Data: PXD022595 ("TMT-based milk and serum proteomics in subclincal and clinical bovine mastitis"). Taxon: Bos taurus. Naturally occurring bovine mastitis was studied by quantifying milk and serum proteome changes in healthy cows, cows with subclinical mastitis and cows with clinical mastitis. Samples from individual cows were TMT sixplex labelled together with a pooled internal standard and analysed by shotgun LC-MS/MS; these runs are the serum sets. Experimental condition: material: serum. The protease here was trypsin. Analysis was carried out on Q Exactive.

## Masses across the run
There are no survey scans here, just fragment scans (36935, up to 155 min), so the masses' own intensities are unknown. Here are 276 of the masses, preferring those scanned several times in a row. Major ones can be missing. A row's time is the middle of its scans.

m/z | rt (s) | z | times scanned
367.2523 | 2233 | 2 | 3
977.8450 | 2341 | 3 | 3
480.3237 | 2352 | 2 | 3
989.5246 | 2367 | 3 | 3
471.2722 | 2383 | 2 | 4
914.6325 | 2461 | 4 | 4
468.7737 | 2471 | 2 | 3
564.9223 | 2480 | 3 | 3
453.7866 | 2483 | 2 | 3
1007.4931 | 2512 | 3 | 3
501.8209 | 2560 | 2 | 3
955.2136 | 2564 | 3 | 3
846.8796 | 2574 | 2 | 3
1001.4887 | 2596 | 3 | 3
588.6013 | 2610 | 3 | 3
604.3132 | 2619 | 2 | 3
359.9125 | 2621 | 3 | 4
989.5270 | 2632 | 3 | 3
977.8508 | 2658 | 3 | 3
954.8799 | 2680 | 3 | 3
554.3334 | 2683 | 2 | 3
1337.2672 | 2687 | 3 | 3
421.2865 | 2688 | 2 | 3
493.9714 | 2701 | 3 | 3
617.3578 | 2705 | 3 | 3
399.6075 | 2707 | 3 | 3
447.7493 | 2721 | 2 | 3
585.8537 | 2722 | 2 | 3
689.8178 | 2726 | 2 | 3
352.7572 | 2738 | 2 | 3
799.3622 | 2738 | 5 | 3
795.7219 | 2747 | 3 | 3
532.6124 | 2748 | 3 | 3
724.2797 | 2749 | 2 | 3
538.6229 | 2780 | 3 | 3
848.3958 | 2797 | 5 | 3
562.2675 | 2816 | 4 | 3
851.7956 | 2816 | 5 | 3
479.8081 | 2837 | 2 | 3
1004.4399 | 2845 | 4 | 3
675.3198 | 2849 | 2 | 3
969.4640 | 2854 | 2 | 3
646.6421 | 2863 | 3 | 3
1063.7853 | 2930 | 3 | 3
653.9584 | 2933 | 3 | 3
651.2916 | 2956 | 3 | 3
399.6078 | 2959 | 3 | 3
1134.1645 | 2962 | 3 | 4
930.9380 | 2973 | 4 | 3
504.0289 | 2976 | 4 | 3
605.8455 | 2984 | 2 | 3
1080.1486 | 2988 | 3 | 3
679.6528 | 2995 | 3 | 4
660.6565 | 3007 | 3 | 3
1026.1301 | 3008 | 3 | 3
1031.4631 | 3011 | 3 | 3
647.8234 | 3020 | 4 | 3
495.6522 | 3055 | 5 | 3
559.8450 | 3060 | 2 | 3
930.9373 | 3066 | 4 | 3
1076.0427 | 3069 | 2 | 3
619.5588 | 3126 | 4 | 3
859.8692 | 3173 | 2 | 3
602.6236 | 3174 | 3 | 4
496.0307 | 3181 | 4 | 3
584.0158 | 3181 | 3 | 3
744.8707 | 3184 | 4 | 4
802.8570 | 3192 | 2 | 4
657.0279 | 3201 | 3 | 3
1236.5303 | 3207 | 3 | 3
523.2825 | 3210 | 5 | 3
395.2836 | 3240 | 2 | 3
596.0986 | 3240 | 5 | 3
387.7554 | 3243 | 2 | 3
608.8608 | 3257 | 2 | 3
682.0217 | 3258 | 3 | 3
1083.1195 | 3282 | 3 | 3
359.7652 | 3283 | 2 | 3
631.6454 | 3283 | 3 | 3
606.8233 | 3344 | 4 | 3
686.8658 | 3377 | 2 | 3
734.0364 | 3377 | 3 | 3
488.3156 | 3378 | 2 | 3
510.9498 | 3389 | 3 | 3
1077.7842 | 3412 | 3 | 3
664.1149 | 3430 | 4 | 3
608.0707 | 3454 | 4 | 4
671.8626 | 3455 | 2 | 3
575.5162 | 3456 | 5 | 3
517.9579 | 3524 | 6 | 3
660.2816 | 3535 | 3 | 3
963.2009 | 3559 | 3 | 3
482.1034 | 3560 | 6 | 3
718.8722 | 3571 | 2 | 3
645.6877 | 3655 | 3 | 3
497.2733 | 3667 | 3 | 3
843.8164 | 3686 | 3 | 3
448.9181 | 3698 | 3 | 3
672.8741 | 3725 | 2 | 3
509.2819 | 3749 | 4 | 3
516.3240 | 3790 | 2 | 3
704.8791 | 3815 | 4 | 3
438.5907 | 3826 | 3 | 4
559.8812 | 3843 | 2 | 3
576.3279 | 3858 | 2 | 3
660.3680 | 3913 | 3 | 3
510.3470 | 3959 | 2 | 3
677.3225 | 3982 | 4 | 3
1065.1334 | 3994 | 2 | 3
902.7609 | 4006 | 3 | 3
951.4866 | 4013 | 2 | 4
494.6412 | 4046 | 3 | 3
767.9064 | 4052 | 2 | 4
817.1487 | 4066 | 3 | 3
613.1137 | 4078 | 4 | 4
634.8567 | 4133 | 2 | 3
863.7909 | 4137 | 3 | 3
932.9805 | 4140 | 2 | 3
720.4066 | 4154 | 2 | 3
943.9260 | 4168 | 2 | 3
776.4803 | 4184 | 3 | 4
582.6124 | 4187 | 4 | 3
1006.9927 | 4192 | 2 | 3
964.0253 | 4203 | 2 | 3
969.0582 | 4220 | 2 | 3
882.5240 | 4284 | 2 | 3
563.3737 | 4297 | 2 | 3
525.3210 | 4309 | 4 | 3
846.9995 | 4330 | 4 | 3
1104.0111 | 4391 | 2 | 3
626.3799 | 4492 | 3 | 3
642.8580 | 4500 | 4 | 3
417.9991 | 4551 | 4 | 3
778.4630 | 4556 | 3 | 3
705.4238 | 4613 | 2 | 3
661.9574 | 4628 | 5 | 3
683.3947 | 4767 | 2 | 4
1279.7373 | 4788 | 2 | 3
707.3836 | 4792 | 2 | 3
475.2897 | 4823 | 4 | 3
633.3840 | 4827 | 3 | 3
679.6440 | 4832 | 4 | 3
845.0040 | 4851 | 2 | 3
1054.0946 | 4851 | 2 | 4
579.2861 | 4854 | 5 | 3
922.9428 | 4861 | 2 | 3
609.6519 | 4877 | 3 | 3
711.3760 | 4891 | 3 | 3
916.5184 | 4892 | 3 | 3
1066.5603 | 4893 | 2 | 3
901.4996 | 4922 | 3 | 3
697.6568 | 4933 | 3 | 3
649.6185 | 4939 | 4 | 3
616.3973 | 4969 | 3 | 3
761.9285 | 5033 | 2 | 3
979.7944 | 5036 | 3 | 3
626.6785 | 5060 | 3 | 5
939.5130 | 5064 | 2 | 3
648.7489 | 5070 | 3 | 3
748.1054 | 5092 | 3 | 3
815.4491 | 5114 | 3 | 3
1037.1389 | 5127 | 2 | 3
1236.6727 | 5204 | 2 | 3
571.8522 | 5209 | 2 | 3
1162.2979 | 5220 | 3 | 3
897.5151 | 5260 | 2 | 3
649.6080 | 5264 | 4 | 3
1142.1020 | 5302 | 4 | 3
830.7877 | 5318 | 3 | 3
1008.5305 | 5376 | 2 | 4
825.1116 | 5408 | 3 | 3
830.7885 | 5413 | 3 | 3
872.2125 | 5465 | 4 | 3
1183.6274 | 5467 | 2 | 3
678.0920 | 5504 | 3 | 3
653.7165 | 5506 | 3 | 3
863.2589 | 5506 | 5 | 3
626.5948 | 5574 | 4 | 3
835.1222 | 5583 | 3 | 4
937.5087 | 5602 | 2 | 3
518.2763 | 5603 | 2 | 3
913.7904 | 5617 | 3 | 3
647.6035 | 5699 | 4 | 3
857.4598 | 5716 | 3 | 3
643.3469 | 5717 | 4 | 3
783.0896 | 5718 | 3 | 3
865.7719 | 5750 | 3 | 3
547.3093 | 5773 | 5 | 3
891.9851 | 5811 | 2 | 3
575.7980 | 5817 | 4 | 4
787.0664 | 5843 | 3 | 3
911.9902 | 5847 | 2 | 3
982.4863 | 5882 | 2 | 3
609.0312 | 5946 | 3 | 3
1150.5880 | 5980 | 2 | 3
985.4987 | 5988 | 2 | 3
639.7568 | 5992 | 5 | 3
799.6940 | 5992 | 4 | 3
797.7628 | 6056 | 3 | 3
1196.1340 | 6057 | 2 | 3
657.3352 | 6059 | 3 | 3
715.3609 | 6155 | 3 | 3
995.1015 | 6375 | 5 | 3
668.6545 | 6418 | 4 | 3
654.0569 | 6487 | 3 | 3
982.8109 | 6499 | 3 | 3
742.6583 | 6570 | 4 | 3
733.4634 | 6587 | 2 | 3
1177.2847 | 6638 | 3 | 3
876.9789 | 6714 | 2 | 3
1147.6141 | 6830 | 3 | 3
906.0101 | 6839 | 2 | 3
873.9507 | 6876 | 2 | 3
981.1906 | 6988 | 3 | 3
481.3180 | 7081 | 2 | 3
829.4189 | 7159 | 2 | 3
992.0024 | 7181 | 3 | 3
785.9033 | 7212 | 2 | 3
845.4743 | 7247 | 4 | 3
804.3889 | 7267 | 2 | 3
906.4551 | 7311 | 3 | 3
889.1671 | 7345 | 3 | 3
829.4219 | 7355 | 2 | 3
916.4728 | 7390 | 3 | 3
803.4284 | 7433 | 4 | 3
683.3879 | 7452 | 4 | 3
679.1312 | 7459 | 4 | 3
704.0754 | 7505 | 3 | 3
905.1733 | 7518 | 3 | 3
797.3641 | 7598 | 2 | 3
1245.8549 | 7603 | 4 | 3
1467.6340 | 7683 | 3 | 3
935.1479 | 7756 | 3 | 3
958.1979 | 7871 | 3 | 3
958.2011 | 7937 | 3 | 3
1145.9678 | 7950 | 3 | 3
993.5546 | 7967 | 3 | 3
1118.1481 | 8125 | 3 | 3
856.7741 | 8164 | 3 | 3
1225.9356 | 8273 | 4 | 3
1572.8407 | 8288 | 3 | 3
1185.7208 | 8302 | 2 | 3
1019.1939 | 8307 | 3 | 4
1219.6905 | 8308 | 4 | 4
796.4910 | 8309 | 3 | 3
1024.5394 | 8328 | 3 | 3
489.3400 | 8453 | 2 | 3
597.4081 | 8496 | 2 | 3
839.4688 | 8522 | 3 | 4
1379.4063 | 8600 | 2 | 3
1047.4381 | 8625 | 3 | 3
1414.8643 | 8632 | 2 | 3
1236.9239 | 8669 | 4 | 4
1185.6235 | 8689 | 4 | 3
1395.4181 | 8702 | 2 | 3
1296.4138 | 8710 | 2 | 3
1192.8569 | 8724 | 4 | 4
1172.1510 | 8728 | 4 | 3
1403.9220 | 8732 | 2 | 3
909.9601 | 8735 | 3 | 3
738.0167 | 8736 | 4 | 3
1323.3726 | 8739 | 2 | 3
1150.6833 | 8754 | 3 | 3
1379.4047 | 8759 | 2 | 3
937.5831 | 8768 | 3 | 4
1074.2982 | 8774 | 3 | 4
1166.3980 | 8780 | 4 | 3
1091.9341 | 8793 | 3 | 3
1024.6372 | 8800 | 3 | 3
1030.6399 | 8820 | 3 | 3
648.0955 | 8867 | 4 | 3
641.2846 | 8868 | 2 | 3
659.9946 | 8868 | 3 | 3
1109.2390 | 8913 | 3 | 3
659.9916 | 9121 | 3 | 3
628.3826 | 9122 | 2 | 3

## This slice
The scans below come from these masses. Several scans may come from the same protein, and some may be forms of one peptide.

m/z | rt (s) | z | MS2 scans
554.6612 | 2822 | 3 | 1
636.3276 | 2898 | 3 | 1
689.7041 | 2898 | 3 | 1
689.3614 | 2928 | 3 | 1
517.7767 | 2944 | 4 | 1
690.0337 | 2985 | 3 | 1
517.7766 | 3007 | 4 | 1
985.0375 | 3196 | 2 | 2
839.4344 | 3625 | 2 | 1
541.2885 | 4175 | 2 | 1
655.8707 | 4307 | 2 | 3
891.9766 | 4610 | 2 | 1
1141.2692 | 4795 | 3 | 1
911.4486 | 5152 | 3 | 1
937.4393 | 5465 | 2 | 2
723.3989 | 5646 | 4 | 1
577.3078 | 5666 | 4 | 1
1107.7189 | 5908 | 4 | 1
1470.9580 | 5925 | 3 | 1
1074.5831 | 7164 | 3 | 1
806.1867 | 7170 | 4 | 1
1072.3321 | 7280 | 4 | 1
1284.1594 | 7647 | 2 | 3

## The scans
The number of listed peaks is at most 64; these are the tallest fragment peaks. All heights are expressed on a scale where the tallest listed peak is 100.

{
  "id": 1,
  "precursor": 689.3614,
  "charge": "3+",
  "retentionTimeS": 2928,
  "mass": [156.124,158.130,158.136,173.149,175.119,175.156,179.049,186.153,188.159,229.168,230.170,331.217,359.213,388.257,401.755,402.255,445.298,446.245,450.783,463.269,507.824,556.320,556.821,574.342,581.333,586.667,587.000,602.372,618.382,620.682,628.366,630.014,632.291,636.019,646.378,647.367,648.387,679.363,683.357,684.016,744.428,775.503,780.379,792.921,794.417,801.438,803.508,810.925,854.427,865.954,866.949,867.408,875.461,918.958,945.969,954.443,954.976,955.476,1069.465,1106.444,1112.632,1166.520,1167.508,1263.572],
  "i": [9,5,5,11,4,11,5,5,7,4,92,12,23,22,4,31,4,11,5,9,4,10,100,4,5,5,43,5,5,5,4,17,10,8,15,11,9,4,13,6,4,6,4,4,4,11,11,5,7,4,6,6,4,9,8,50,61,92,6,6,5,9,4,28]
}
Possible sequences: {"[+229.1629]-ESK[+229.1629]PPDSSK[+229.1629]DEC[+57.0215]": "99%"}
Peaks accounted for:
b6++	556.821
intact tag	230.170
y6	954.443
b3++	402.255
y9	1263.572
b1	359.213
p-H2O+++	683.357
a1	331.217
b3	803.508
b2	446.245
y9++	632.291
y8	1166.520
y11++	854.427
a3	775.503
y5	867.408
y7	1069.465
b6	1112.632
y1	179.049
b4++	450.783
y10++	810.925
y4	780.379

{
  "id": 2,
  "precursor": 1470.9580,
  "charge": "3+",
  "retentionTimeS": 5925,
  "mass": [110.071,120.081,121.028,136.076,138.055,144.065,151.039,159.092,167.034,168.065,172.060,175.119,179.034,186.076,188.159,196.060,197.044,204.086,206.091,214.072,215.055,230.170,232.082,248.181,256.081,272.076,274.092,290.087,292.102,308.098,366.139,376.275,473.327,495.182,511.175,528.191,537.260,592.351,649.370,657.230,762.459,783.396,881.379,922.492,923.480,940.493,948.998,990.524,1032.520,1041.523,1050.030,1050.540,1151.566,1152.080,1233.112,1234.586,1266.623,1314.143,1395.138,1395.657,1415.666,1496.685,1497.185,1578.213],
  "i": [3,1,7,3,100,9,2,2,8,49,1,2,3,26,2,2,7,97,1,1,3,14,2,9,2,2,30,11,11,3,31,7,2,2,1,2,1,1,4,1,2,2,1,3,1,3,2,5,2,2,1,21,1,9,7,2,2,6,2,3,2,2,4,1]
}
Possible sequences: {"[+229.1629]-N[+2511.8628]SSLC[+57.0215]ALC[+57.0215]IGSEK[+229.1629] picked at isotope +2": "90%"}
Peaks accounted for:
HexNAc fragment	138.055
HexNAc	204.086
HexNAc-2H2O	168.065
HexHexNAc	366.139
NeuAc-H2O	274.092
HexNAc-H2O	186.076
Y1++	1050.540
intact tag	230.170
NeuAc	292.102
NeuGc-H2O	290.087
HexNAc fragment	144.065
Y2++	1152.080
Y3++	1233.112
y1	376.275
Y4++	1314.143
y4	649.370
NeuGc	308.098
y6	922.492
Y0++	948.998
Y5++	1395.138
Hex2HexNAc	528.191
y5	762.459
y9	1266.623
y3	592.351
HexHexNAcNeuAc	657.230

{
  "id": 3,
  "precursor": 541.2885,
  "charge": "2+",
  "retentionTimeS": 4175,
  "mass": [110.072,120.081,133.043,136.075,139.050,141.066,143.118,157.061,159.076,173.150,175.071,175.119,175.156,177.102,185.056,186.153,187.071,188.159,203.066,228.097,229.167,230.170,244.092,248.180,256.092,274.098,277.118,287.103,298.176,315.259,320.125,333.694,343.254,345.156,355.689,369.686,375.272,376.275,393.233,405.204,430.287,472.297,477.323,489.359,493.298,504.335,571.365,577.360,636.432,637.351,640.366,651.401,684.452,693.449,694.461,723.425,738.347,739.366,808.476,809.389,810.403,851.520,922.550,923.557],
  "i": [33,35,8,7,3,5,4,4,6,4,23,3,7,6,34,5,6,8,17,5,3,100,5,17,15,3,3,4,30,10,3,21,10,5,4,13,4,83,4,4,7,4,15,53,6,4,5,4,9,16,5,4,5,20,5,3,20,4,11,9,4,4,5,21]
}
Possible sequences: {"DSADGFLK[+229.1629]": "99%"}
Peaks accounted for:
intact tag	230.170
y1	376.275
y2	489.359
Imm-F	120.081
b2-H2O	185.056
a2	175.071
y4	693.449
b2	203.066
b3-H2O	256.092
y5	808.476
y3	636.432
internal-ADG	244.092
internal-DGF	320.125

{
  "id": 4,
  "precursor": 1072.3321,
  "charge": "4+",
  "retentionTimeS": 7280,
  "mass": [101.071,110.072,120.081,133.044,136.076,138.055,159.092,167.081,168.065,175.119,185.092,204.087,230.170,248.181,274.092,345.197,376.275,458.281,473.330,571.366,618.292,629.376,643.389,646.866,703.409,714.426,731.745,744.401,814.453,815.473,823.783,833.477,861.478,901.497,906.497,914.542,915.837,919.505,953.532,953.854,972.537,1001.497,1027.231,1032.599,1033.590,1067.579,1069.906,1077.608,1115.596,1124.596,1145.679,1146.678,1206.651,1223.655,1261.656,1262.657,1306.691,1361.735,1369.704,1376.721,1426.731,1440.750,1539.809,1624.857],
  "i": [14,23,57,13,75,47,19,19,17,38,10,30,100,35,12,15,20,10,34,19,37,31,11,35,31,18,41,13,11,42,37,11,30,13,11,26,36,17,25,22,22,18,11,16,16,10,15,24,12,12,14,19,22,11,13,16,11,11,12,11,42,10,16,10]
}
Possible sequences: {"[+229.1629]-DSADGFLK[+229.1629]IPSK[+229.1629]MDFELYLGYEYVTALQNLR picked at isotope +2": "99%"}
Peaks accounted for:
intact tag	230.170
Imm-Y	136.076
Imm-F	120.081
y7	815.473
y12	1426.731
b14+++	731.745
y1	175.119
b4	618.292
b16+++	823.783
b18+++	915.837
b8++	646.866
b9++	703.409
b17+++	861.478
y8	914.542
b19+++	953.532
y9	1077.608
b20+++	972.537
y10	1206.651
internal-PS-H2O	167.081
y6	714.426
y13	1539.809
b1	345.197
b22+++	1069.906
Imm-Q	101.071
y11	1369.704
y5	643.389
p-NH3++++	1067.579
internal-PS	185.092

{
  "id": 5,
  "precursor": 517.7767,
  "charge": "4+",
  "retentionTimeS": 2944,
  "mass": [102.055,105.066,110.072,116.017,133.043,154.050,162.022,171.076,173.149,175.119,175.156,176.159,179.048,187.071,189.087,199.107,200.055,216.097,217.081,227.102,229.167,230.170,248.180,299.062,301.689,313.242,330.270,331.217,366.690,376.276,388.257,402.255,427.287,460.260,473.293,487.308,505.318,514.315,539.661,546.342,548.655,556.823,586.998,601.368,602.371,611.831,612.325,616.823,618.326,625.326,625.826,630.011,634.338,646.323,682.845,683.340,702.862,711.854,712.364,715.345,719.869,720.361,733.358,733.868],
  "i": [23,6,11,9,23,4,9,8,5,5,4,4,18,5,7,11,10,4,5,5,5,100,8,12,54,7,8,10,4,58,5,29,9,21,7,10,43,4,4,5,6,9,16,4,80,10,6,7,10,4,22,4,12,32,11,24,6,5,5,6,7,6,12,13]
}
Possible sequences: {"[+229.1629]-TEGESC[+57.0215]K[+229.1629]N[+0.9840]TPEK[+229.1629]": "90%"}
Peaks accounted for:
intact tag	230.170
y3	602.371
y1	376.276
y3++	301.689
y2	505.318
b4	646.323
b8++	683.340
Imm-C(cam)	133.043
Imm-E	102.055
b7++	625.826
b2	460.260
b9++	733.868
b5	733.358
internal-TP	199.107
y2-H2O	487.308
a4	618.326
b1	331.217
b7-H2O++	616.823
internal-ES-CO	189.087
internal-K[+229.1629]N[+0.9840]	473.293
b5-H2O	715.345
internal-EG	187.071
internal-PE	227.102
internal-ES	217.081

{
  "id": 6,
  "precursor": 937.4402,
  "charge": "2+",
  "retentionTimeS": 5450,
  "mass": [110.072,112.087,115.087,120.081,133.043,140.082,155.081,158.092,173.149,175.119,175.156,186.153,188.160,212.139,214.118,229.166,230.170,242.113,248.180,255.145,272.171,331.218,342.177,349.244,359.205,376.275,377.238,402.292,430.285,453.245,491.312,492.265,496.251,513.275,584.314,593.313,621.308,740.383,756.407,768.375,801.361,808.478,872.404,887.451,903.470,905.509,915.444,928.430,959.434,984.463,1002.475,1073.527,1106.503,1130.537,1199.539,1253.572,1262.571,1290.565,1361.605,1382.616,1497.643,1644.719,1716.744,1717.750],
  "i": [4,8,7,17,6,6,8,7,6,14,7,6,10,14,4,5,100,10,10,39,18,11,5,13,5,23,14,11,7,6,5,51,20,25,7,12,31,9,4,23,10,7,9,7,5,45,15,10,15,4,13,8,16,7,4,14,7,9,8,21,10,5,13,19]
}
Possible sequences: {"[+229.1629]-FDEFFSAGC[+57.0215]APGSPR": "99%"}
Peaks accounted for:
intact tag	230.170
b2	492.265
y2-NH3	255.145
b3	621.308
y5	513.275
b4	768.375
y13	1382.616
y5-NH3	496.251
y2	272.171
Imm-F	120.081
y11	1106.503
b5	915.444
y10	959.434
b1	377.238
y12	1253.572
y1	175.119
a1	349.244
b6	1002.475
a3	593.313
internal-PGS	242.113
y8	801.361
p-H2O++	928.430
y14	1497.643
b9	1290.565
y9	872.404
a4	740.383
b10	1361.605
internal-PG	155.081
Imm-R-NH3	112.087
b8	1130.537
a5	887.451
y1-NH3	158.092
y6	584.314
a9	1262.571
Imm-C(cam)	133.043
y3-NH3	342.177
y3	359.205
b6-H2O	984.463

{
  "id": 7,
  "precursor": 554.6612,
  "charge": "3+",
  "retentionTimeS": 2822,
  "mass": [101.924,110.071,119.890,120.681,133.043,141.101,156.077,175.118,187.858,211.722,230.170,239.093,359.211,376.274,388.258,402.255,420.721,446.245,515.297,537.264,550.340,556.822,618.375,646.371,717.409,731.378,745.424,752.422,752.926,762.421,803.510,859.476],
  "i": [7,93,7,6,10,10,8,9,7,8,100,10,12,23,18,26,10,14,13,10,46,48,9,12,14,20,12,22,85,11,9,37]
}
Against scan 1, the neutral mass is about 404.10 Da lighter. The peaks in common include scan 1's b1, b2, b3, b3++ and b6++. Moved by the same mass: scan 1's y4 to 376.274 (y1 here), y6 to 550.340 (y3 here), y8 to 762.421 (y5 here), y9 to 859.476 (y6 here).
Possible sequences: {"[+229.1629]-ESK[+229.1629]PPDSSK[+229.1629]": "90%"}
Peaks accounted for:
intact tag	230.170
b6++	556.822
y3	550.340
y6	859.476
b3++	402.255
y1	376.274
b2	446.245
b1	359.211
y5	762.421
b3	803.510

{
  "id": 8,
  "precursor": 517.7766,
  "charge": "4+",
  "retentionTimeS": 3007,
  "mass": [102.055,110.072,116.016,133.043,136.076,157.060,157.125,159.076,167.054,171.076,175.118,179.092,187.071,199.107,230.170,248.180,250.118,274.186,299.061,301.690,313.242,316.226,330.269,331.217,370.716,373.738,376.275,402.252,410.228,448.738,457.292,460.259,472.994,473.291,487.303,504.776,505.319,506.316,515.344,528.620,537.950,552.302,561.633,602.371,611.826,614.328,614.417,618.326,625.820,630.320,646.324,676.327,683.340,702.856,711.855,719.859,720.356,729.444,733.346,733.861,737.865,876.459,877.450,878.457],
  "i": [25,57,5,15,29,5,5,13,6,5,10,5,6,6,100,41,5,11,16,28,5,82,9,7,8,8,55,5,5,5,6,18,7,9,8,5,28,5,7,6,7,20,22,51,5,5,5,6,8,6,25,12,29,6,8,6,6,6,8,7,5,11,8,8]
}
Same precursor as scan 5. The peaks in common include scan 5's b4, b7++, b8++, b9++, y1, y2, y3 and y3++.
Possible sequences: {"[+229.1629]-TEGESC[+57.0215]K[+229.1629]N[+0.9840]TPEK[+229.1629]": "98%"}
Peaks accounted for:
intact tag	230.170
y1	376.275
y3	602.371
b8++	683.340
y2	505.319
y3++	301.690
Imm-E	102.055
b4	646.324
b2	460.259
Imm-C(cam)	133.043
b7++	625.820
y2-H2O	487.303
b1	331.217
b9++	733.861
internal-SC[+57.0215]K[+229.1629]N[+0.9840]	720.356
a4	618.326

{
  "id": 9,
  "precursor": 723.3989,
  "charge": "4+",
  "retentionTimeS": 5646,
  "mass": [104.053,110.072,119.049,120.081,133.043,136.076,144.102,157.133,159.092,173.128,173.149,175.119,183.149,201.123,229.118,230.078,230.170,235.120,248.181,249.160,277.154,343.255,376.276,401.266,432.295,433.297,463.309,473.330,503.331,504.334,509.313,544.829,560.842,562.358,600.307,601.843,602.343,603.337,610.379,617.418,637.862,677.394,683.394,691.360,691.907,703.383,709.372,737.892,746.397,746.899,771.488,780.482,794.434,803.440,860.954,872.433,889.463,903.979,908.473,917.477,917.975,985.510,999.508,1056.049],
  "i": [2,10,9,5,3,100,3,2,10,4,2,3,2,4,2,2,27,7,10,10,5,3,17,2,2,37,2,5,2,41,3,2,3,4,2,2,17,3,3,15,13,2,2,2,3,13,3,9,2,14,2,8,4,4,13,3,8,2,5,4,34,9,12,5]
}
Possible sequences: {"[+229.1629]-IMK[+229.1629]GEADAMSLDGGYLYIAGK[+229.1629]": "99%"}
Peaks accounted for:
Imm-Y	136.076
y3	504.334
y2	433.297
b14++	917.975
intact tag	230.170
b7++	602.343
y1	376.276
y4	617.418
b10++	746.899
b12++	860.954
b8++	637.862
b9++	703.383
b15++	999.508
internal-YL-CO	249.160
b10-H2O++	737.892
y5	780.482
b13++	889.463
internal-YL	277.154
b16++	1056.049
internal-SL-CO	173.128
b11++	803.440
internal-SL	201.123
b11-H2O++	794.434
b1	343.255
b5++	509.313
Imm-M	104.053
internal-LD	229.118
internal-DGG	230.078
b6++	544.829

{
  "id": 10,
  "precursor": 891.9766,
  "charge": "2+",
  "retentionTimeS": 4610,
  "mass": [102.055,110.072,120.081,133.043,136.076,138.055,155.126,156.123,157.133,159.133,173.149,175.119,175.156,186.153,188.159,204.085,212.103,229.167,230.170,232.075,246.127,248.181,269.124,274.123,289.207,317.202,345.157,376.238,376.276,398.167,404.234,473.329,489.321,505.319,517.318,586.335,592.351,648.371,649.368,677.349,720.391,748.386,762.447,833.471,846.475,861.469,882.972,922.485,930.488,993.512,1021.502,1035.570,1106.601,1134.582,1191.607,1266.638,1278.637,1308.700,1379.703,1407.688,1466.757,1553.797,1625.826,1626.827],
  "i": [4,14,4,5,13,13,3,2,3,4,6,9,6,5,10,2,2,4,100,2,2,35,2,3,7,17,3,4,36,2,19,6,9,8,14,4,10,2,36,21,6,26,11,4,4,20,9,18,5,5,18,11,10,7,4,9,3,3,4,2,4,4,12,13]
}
Possible sequences: {"[+229.1629]-SSLC[+57.0215]ALC[+57.0215]IGSEK[+229.1629]": "99%"}
Peaks accounted for:
intact tag	230.170
y4	649.368
y1	376.276
b5	748.386
b4	677.349
b6	861.469
b2	404.234
b7	1021.502
y6	922.485
b1	317.202
b3	517.318
y7	1035.570
y3	592.351
y8	1106.601
p-H2O++	882.972
a3	489.321
y9	1266.638
y2	505.319
a1	289.207
b8	1134.582
a5	720.391
a7	993.512
Imm-C(cam)	133.043
b9	1191.607
a6	833.471
Imm-E	102.055
a2	376.238
y11	1466.757
internal-LC[+57.0215]A	345.157
b10	1278.637
internal-LC[+57.0215]	274.123
internal-C[+57.0215]A	232.075
b11	1407.688
internal-LC[+57.0215]-CO	246.127

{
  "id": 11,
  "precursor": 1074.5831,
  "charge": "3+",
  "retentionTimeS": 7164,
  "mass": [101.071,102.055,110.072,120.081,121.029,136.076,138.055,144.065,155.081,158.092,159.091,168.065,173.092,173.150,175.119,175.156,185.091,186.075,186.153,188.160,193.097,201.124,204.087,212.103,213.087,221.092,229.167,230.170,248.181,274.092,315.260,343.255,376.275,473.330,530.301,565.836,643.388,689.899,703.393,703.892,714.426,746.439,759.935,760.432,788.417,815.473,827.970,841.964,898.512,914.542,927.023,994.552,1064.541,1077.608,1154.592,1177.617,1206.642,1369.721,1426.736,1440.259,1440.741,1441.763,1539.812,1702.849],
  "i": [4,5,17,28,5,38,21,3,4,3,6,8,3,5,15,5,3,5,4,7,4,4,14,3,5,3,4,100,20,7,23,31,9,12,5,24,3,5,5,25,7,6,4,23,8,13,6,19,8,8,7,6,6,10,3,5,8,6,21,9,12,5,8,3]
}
Possible sequences: {"[+229.1629]-IPSK[+229.1629]MDFELYLGYEYVTALQNLR": "99%"}
Peaks accounted for:
intact tag	230.170
Imm-Y	136.076
b1	343.255
Imm-F	120.081
b8++	703.892
b6++	565.836
b9++	760.432
a1	315.260
y12	1426.736
b10++	841.964
y1	175.119
y7	815.473
y9	1077.608
y22++	1440.259
internal-PSK[+229.1629]MD	788.417
y8	914.542
y13	1539.812
y10	1206.642
b11++	898.512
y6	714.426
b12++	927.023
y11	1369.721
y4	530.301
Imm-E	102.055
Imm-Q	101.071
internal-VT	201.124
internal-GY-CO	193.097
internal-TA-H2O	155.081
y1-NH3	158.092
y5	643.388
internal-GY	221.092
internal-PS	185.091
internal-TA	173.092
b15++	1154.592

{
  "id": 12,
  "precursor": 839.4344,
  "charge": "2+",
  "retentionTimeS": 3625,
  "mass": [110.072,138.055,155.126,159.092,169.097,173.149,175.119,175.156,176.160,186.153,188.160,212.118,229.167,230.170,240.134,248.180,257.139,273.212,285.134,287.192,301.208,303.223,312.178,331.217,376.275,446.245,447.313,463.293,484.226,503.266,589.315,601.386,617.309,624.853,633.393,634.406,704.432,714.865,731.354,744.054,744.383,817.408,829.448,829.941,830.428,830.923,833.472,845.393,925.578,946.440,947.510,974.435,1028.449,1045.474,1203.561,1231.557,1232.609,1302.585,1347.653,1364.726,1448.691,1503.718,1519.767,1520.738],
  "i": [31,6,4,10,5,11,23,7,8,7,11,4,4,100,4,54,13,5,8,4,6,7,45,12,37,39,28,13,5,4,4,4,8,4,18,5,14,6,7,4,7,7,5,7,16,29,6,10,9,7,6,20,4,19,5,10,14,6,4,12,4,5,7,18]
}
Possible sequences: {"[+229.1629]-TDGNNNEAWAK[+229.1629]": "99%"}
Peaks accounted for:
intact tag	230.170
b2	446.245
y1	376.275
p-NH3++	830.923
y2	447.313
b7	974.435
b8	1045.474
y3	633.393
p-H2O++	830.428
y4	704.432
y9	1232.609
b1	331.217
b9	1231.557
Imm-W	159.092
b6	845.393
b4	617.309
a1	303.223
a7	946.440
b5	731.354
y6	947.510
b10	1302.585
y5	833.472
a9	1203.561
b3	503.266
y10	1347.653
a4	589.315
b8-NH3	1028.449

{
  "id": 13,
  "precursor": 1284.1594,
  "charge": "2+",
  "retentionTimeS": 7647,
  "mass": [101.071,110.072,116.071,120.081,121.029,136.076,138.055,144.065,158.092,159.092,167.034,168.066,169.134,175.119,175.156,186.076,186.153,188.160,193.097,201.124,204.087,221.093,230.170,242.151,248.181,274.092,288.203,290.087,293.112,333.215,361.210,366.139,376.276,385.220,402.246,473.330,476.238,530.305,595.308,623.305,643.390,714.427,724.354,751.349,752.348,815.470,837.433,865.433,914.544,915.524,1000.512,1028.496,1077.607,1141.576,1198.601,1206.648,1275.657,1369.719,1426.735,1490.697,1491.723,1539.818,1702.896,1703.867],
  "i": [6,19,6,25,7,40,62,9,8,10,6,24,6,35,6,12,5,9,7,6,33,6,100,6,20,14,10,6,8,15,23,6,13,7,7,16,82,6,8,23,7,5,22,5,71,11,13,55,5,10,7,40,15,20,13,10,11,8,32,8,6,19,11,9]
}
Compared with scan 11, the neutral mass is about 654.42 Da lighter. Recurring here: scan 11's y6, y7, y8, y9, y10, y11, y12 and y13.
Possible sequences: {"[+229.1629]-MDFELYLGYEYVTALQNLR": "99%"}
Peaks accounted for:
intact tag	230.170
b2	476.238
b4	752.348
b5	865.433
Imm-Y	136.076
b6	1028.496
y1	175.119
y12	1426.735
Imm-F	120.081
b3	623.305
b1	361.210
a4	724.354
b7	1141.576
y13	1539.818
y9	1077.607
a1	333.215
a5	837.433
b8	1198.601
y7	815.470
y14	1702.896
y10	1206.648
y2	288.203
a3	595.308
y11	1369.719
y1-NH3	158.092
b10	1490.697
internal-YE	293.112
internal-GY-CO	193.097
y5	643.390
y3-NH3	385.220
y3	402.246
Imm-Q	101.071
internal-VT	201.124
y4	530.305
internal-GY	221.093
internal-LQ	242.151
y8	914.544
y6	714.427

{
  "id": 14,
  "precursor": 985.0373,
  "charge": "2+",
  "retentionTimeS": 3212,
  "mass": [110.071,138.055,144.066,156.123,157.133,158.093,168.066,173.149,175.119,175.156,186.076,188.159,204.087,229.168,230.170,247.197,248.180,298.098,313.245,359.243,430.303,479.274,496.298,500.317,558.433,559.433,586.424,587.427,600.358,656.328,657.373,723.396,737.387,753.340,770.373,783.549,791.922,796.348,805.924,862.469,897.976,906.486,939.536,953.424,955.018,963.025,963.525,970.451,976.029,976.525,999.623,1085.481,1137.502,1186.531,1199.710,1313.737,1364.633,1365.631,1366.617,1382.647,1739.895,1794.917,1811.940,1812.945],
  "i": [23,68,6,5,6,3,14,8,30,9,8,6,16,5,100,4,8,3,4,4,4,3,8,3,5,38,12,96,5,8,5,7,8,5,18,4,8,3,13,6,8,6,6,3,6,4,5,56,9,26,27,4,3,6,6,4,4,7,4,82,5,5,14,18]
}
Possible sequences: {"[+229.1629]-K[+229.1629]PVTDAENC[+57.0215]HLAR": "99%"}
Peaks accounted for:
intact tag	230.170
b1	587.427
y12	1382.647
y8	970.451
a1	559.433
y1	175.119
b5	999.623
p-NH3++	976.525
Imm-H	110.071
y6	770.373
b10++	805.924
p-H2O++	976.029
y5	656.328
b12++	897.976
b9++	737.387
y4	496.298
y12-NH3	1365.631
y10	1186.531
b7	1199.710
b11++	862.469
y6-NH3	753.340
b7++	600.358
b8++	657.373
y3	359.243
y9	1085.481
b3	783.549
y12-H2O	1364.633
b8	1313.737
internal-C[+57.0215]H	298.098
y1-NH3	158.093
y8-NH3	953.424
y4-NH3	479.274

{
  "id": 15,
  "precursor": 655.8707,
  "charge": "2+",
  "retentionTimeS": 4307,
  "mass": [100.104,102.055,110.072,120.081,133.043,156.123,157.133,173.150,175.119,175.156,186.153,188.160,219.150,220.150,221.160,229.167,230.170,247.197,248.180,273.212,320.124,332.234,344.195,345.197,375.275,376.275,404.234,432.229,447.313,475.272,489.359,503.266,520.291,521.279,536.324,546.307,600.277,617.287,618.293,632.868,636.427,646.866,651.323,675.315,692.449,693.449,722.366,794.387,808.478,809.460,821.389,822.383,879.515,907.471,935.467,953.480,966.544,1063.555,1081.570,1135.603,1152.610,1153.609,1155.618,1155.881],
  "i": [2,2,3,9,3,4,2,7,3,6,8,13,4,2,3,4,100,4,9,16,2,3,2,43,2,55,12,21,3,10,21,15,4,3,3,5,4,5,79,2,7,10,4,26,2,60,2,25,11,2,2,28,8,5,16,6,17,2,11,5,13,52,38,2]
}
Compared with scan 3, the neutral mass is about 229.16 Da heavier. Recurring here: scan 3's y1, y2, y3, y4 and y5. Shifted by that mass: scan 3's b2 to 432.229.
Possible sequences: {"[+229.1629]-DSADGFLK[+229.1629]": "99%"}
Peaks accounted for:
intact tag	230.170
b4	618.293
y4	693.449
y1	376.275
b1	345.197
b6	822.383
b5	675.315
a6	794.387
y2	489.359
b2	432.229
y7	966.544
b7	935.467
b3	503.266
a2	404.234
y5	808.478
a3	475.272
p-H2O++	646.866
Imm-F	120.081
y6	879.515
y3	636.427
a7	907.471
b4-H2O	600.277
internal-DGF	320.124

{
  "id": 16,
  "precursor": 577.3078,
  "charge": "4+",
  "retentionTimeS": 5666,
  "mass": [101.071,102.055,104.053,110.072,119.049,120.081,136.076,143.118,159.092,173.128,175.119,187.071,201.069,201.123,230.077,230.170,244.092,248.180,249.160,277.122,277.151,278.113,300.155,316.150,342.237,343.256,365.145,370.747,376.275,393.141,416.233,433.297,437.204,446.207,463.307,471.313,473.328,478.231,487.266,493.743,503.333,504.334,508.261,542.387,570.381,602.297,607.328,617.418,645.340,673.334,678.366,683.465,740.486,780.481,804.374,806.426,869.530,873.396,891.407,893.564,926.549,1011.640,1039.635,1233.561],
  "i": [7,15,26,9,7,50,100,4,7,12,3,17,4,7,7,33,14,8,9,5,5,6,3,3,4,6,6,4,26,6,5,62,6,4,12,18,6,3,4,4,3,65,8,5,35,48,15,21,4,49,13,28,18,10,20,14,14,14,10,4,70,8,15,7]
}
Possible sequences: {"[+229.1629]-GEADAM[+15.9949]SLDGGYLYIAGK[+229.1629] picked at isotope +1": "90%"}
Peaks accounted for:
Imm-Y	136.076
y3	504.334
y2	433.297
b5	673.334
b4	602.297
intact tag	230.170
y1	376.275
Imm-M	104.053
y4	617.418
internal-AD	187.071
Imm-E	102.055
internal-SL-CO	173.128
y5	780.481
internal-DGG	230.077
internal-SL	201.123
internal-GGY	278.113
internal-DGGY	393.141
b2	416.233
b3	487.266
a5	645.340
y6	893.564
internal-SLD	316.150

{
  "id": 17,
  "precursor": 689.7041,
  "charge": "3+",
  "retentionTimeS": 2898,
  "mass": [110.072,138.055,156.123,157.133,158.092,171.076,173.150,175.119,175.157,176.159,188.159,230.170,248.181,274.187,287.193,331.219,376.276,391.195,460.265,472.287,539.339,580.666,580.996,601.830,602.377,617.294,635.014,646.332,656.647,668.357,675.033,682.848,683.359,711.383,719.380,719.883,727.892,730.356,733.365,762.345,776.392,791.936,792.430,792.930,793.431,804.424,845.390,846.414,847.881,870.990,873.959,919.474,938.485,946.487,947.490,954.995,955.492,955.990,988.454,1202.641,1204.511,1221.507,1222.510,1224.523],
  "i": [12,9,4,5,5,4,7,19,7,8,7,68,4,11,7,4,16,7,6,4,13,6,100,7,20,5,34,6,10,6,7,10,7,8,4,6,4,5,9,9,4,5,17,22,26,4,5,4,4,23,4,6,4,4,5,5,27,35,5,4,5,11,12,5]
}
Relative to scan 8, this peptide measures about 0.99 Da lighter. Shared peaks include scan 8's b1, b2, b4, y1 and y3. Moved by the same mass, divided by the ion's charge: scan 8's b8++ to 682.848.
Possible sequences: {"[+229.1629]-TEGESC[+57.0215]K[+229.1629]NTPEK[+229.1629]": "90%"}
Peaks accounted for:
intact tag	230.170
y3	602.377
y1	376.276
b8++	682.848
b5	733.365
y8++	711.383
b2	460.265
b4	646.332
b11++	846.414
y10++	804.424
b1	331.219

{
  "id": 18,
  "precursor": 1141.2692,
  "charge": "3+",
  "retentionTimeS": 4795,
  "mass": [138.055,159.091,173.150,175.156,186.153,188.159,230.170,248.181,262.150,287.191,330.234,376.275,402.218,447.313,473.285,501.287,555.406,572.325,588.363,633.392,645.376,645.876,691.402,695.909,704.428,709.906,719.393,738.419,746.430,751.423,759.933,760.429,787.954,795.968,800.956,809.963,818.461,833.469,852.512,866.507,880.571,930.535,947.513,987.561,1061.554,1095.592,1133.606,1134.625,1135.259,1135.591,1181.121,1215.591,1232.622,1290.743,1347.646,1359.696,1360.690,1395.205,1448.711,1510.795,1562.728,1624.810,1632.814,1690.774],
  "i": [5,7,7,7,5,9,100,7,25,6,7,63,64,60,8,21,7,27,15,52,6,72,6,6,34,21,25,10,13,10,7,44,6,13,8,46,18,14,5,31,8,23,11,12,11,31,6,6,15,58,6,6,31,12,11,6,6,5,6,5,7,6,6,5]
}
Relative to scan 12, this peptide measures about 1743.93 Da heavier. Recurring here: scan 12's y1, y2, y3, y4, y5, y6, y9 and y10.
Possible sequences: {"[+229.1629]-GDVAFVK[+229.1629]DQTVIQNTDGNNNEAWAK[+229.1629]": "99%"}
Peaks accounted for:
intact tag	230.170
b8++	645.876
b2	402.218
y1	376.275
y2	447.313
p-NH3+++	1135.591
y3	633.392
b11++	809.963
b10++	760.429
y4	704.428
y9	1232.622
b12++	866.507
b16++	1095.592
b4	572.325
b5	719.393
b13++	930.535
b9++	709.906
b3	501.287
b6	818.461
p-H2O+++	1135.259
b7++	588.363
y5	833.469
b8	1290.743
b14++	987.561
y6	947.513
y10	1347.646
y7	1061.554
b10-H2O++	751.423
b11-H2O++	800.956
y12	1562.728
Imm-W	159.091
b18++	1181.121
b1	287.191
a5	691.402
y9-NH3	1215.591
b21++	1359.696
b22++	1395.205
y23++	1510.795

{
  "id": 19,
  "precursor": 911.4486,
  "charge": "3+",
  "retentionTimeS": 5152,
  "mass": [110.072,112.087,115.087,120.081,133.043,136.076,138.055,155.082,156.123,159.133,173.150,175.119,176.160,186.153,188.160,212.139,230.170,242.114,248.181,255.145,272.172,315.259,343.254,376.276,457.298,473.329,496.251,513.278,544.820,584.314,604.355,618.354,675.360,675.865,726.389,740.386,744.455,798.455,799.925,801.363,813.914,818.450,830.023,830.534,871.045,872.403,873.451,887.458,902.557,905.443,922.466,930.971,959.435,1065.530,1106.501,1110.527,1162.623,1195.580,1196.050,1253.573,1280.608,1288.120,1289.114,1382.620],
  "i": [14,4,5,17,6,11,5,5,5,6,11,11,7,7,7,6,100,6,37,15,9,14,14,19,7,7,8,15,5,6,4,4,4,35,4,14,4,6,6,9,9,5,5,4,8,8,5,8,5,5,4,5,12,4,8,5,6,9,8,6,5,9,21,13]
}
Relative to scan 6, the neutral mass is about 858.46 Da heavier. Recurring here: that scan's y5, y6, y8, y9, y10, y11, y12 and y13.
Possible sequences: {"[+229.1629]-INNC[+57.0215]K[+229.1629]FDEFFSAGC[+57.0215]APGSPR": "99%"}
Peaks accounted for:
intact tag	230.170
b7++	675.865
Imm-F	120.081
y2-NH3	255.145
y5	513.278
a1	315.259
b1	343.254
b8++	740.386
y13	1382.620
y10	959.435
y1	175.119
y2	272.172
b9++	813.914
y8	801.363
y5-NH3	496.251
b10++	887.458
y9	872.403
y11	1106.501
b2	457.298
y12	1253.573
internal-PGS	242.114
y6	584.314
Imm-C(cam)	133.043
p-H2O+++	905.443
b11++	930.971
internal-PG	155.082
b15++	1110.527
b5++	544.820
b6++	618.354
b11-NH3++	922.466
Imm-R-NH3	112.087

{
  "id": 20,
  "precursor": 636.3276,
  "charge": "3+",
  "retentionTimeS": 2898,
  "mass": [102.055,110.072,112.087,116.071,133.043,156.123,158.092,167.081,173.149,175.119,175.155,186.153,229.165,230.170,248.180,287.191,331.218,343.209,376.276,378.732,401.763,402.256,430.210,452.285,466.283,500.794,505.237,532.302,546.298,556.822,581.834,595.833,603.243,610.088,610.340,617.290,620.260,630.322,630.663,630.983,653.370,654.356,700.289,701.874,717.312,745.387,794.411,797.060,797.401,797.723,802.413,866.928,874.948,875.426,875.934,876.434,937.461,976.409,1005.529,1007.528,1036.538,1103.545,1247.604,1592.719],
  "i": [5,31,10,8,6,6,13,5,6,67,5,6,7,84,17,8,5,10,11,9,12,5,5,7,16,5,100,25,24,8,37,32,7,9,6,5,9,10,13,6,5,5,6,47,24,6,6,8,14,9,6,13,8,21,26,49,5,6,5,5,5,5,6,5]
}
Possible sequences: {"[+229.1629]-GTGK[+229.1629]EC[+57.0215]VPN[+0.9840]SNER": "99%"}
Peaks accounted for:
y4	505.237
intact tag	230.170
y1	175.119
b9++	701.874
b7++	595.833
y6	717.312
b6++	546.298
b5++	466.283
p-H2O+++ isotope	630.663
b12++	866.928
y1-NH3	158.092
b4++	401.763
p-H2O+++	630.322
Imm-R-NH3	112.087
y5	620.260
b1	287.191
y5-NH3	603.243
Imm-C(cam)	133.043
y6-NH3	700.289
b11++	802.413
b10++	745.387
y8	976.409
Imm-E	102.055

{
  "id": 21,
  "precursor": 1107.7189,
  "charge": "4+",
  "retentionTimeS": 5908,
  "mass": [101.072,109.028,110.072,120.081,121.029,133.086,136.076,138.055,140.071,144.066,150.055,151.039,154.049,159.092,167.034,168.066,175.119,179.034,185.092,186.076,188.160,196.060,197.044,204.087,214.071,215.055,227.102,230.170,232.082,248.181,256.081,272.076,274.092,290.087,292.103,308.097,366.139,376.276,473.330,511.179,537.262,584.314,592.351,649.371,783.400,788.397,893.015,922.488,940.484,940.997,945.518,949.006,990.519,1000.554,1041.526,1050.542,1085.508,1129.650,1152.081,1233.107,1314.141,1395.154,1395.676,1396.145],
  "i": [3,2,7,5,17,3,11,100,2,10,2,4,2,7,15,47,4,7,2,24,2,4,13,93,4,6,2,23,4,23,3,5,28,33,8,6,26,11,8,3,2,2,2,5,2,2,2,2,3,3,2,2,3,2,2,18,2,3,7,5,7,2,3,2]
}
Possible sequences: {"[+229.1629]-NSSLC[+57.0215]ALC[+57.0215]IGSEK[+229.1629], glycosylated (about 2530 Da of glycan, composition uncertain), taking the precursor as the M+1 isotope peak": "90%"}
Peaks accounted for:
HexNAc fragment	138.055
HexNAc	204.087
HexNAc-2H2O	168.066
NeuAc-H2O	274.092
HexHexNAc	366.139
HexNAc-H2O	186.076
intact tag	230.170
Y1++	1050.542
y1	376.276
HexNAc fragment	144.066
NeuAc	292.103
Y2++	1152.081
Y4++	1314.141
Y3++	1233.107
y4	649.371
Y0++	949.006
y6	922.488
y3	592.351
Y5++	1395.154

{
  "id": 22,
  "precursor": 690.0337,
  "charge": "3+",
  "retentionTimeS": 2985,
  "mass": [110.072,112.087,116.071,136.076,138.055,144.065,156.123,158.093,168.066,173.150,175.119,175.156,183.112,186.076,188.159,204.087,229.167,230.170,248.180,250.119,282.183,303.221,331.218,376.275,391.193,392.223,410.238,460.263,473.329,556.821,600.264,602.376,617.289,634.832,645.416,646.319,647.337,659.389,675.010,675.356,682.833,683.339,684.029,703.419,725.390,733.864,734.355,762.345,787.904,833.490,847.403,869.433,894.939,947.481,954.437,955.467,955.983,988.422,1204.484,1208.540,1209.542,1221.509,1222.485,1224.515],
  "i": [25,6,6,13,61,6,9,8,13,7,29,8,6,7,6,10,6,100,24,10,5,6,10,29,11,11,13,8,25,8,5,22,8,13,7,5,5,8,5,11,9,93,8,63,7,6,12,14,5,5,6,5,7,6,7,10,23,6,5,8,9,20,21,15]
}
Same neutral mass as scan 5, at another charge. The peaks in common include that scan's b1, b2, b4, b8++, b9++, y1 and y3.
Possible sequences: {"[+229.1629]-TEGESC[+57.0215]K[+229.1629]N[+0.9840]TPEK[+229.1629]": "98%"}
Peaks accounted for:
intact tag	230.170
b8++	683.339
y4	703.419
y1	376.275
y3	602.376
b1	331.218
b2	460.263
p-H2O+++	684.029
b9++	733.864
a1	303.221
y11++	869.433
b4	646.319

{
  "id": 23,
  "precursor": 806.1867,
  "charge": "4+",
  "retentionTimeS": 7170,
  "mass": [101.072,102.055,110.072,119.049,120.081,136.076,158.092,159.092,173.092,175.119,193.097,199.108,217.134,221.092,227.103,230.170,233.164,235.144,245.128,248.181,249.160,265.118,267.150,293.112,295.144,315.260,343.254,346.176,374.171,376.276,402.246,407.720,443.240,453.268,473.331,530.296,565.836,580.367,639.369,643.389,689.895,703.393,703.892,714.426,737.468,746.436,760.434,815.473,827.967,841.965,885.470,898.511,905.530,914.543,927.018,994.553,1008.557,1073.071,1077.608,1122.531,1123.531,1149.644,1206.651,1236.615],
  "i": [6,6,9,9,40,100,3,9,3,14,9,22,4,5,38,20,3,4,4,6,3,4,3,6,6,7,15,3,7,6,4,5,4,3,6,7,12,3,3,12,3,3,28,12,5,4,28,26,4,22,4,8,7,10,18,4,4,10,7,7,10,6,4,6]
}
Same neutral mass as scan 11, at another charge and at about the same time. Recurring here: scan 11's b12++, y1, y5, y6, y7, y8, y9 and y10.
Possible sequences: {"[+229.1629]-IPSK[+229.1629]MDFELYLGYEYVTALQNLR": "99%"}
Peaks accounted for:
Imm-Y	136.076
Imm-F	120.081
b8++	703.892
b9++	760.434
y7	815.473
b10++	841.965
intact tag	230.170
b12++	927.018
b1	343.254
y1	175.119
b6++	565.836
y6	714.426
y5	643.389
y8	914.543
b14++	1073.071
internal-GY-CO	193.097
b11++	898.511
y9	1077.608
a1	315.260
internal-YE	293.112
Imm-E	102.055
Imm-Q	101.072
internal-GY	221.092
y3	402.246
internal-YE-CO	265.118
b13++	1008.557
y10	1206.651
internal-TA	173.092
y1-NH3	158.092
b7++	639.369

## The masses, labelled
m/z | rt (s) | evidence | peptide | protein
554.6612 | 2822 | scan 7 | [+229.1629]-ESK[+229.1629]PPDSSK[+229.1629] | TF
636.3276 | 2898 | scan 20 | [+229.1629]-GTGK[+229.1629]EC[+57.0215]VPN[+0.9840]SNER | TF
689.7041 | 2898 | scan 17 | [+229.1629]-TEGESC[+57.0215]K[+229.1629]NTPEK[+229.1629] | TF
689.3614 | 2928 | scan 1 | [+229.1629]-ESK[+229.1629]PPDSSK[+229.1629]DEC[+57.0215] | TF
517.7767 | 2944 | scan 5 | [+229.1629]-TEGESC[+57.0215]K[+229.1629]N[+0.9840]TPEK[+229.1629] | TF
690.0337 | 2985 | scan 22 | [+229.1629]-TEGESC[+57.0215]K[+229.1629]N[+0.9840]TPEK[+229.1629] | TF
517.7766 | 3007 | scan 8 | [+229.1629]-TEGESC[+57.0215]K[+229.1629]N[+0.9840]TPEK[+229.1629] | TF
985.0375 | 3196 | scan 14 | [+229.1629]-K[+229.1629]PVTDAENC[+57.0215]HLAR | TF
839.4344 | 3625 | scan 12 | [+229.1629]-TDGNNNEAWAK[+229.1629] | TF
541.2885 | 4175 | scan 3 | DSADGFLK[+229.1629] | TF
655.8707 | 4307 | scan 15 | [+229.1629]-DSADGFLK[+229.1629] | TF
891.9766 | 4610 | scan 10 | [+229.1629]-SSLC[+57.0215]ALC[+57.0215]IGSEK[+229.1629] | TF
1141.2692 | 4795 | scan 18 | [+229.1629]-GDVAFVK[+229.1629]DQTVIQNTDGNNNEAWAK[+229.1629] | TF
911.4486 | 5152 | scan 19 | [+229.1629]-INNC[+57.0215]K[+229.1629]FDEFFSAGC[+57.0215]APGSPR | TF
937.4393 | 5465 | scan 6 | [+229.1629]-FDEFFSAGC[+57.0215]APGSPR | TF
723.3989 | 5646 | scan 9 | [+229.1629]-IMK[+229.1629]GEADAMSLDGGYLYIAGK[+229.1629] | TF
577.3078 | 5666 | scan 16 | [+229.1629]-GEADAM[+15.9949]SLDGGYLYIAGK[+229.1629] picked at isotope +1 | TF
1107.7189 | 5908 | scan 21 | [+229.1629]-NSSLC[+57.0215]ALC[+57.0215]IGSEK[+229.1629], glycosylated (about 2530 Da of glycan, composition uncertain), taking the precursor as the M+1 isotope peak | TF
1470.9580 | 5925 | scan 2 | [+229.1629]-N[+2511.8628]SSLC[+57.0215]ALC[+57.0215]IGSEK[+229.1629] picked at isotope +2 | TF
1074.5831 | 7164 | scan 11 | [+229.1629]-IPSK[+229.1629]MDFELYLGYEYVTALQNLR | TF
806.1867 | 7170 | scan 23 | [+229.1629]-IPSK[+229.1629]MDFELYLGYEYVTALQNLR | TF
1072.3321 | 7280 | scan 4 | [+229.1629]-DSADGFLK[+229.1629]IPSK[+229.1629]MDFELYLGYEYVTALQNLR picked at isotope +2 | TF
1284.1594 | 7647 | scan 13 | [+229.1629]-MDFELYLGYEYVTALQNLR | TF

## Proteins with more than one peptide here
- Scans 1, 2, 3, 4, 5, 6, 7, 8, 9, 10, 11, 12, 13, 14, 15, 16, 17, 18, 19, 20, 21, 22 and 23: 17 peptides of Serotransferrin (TF, Q29443). These scans cover residues 320-362, 403-423, 436-447, 494-539, 554-578 and 595-607 of its 704 residues.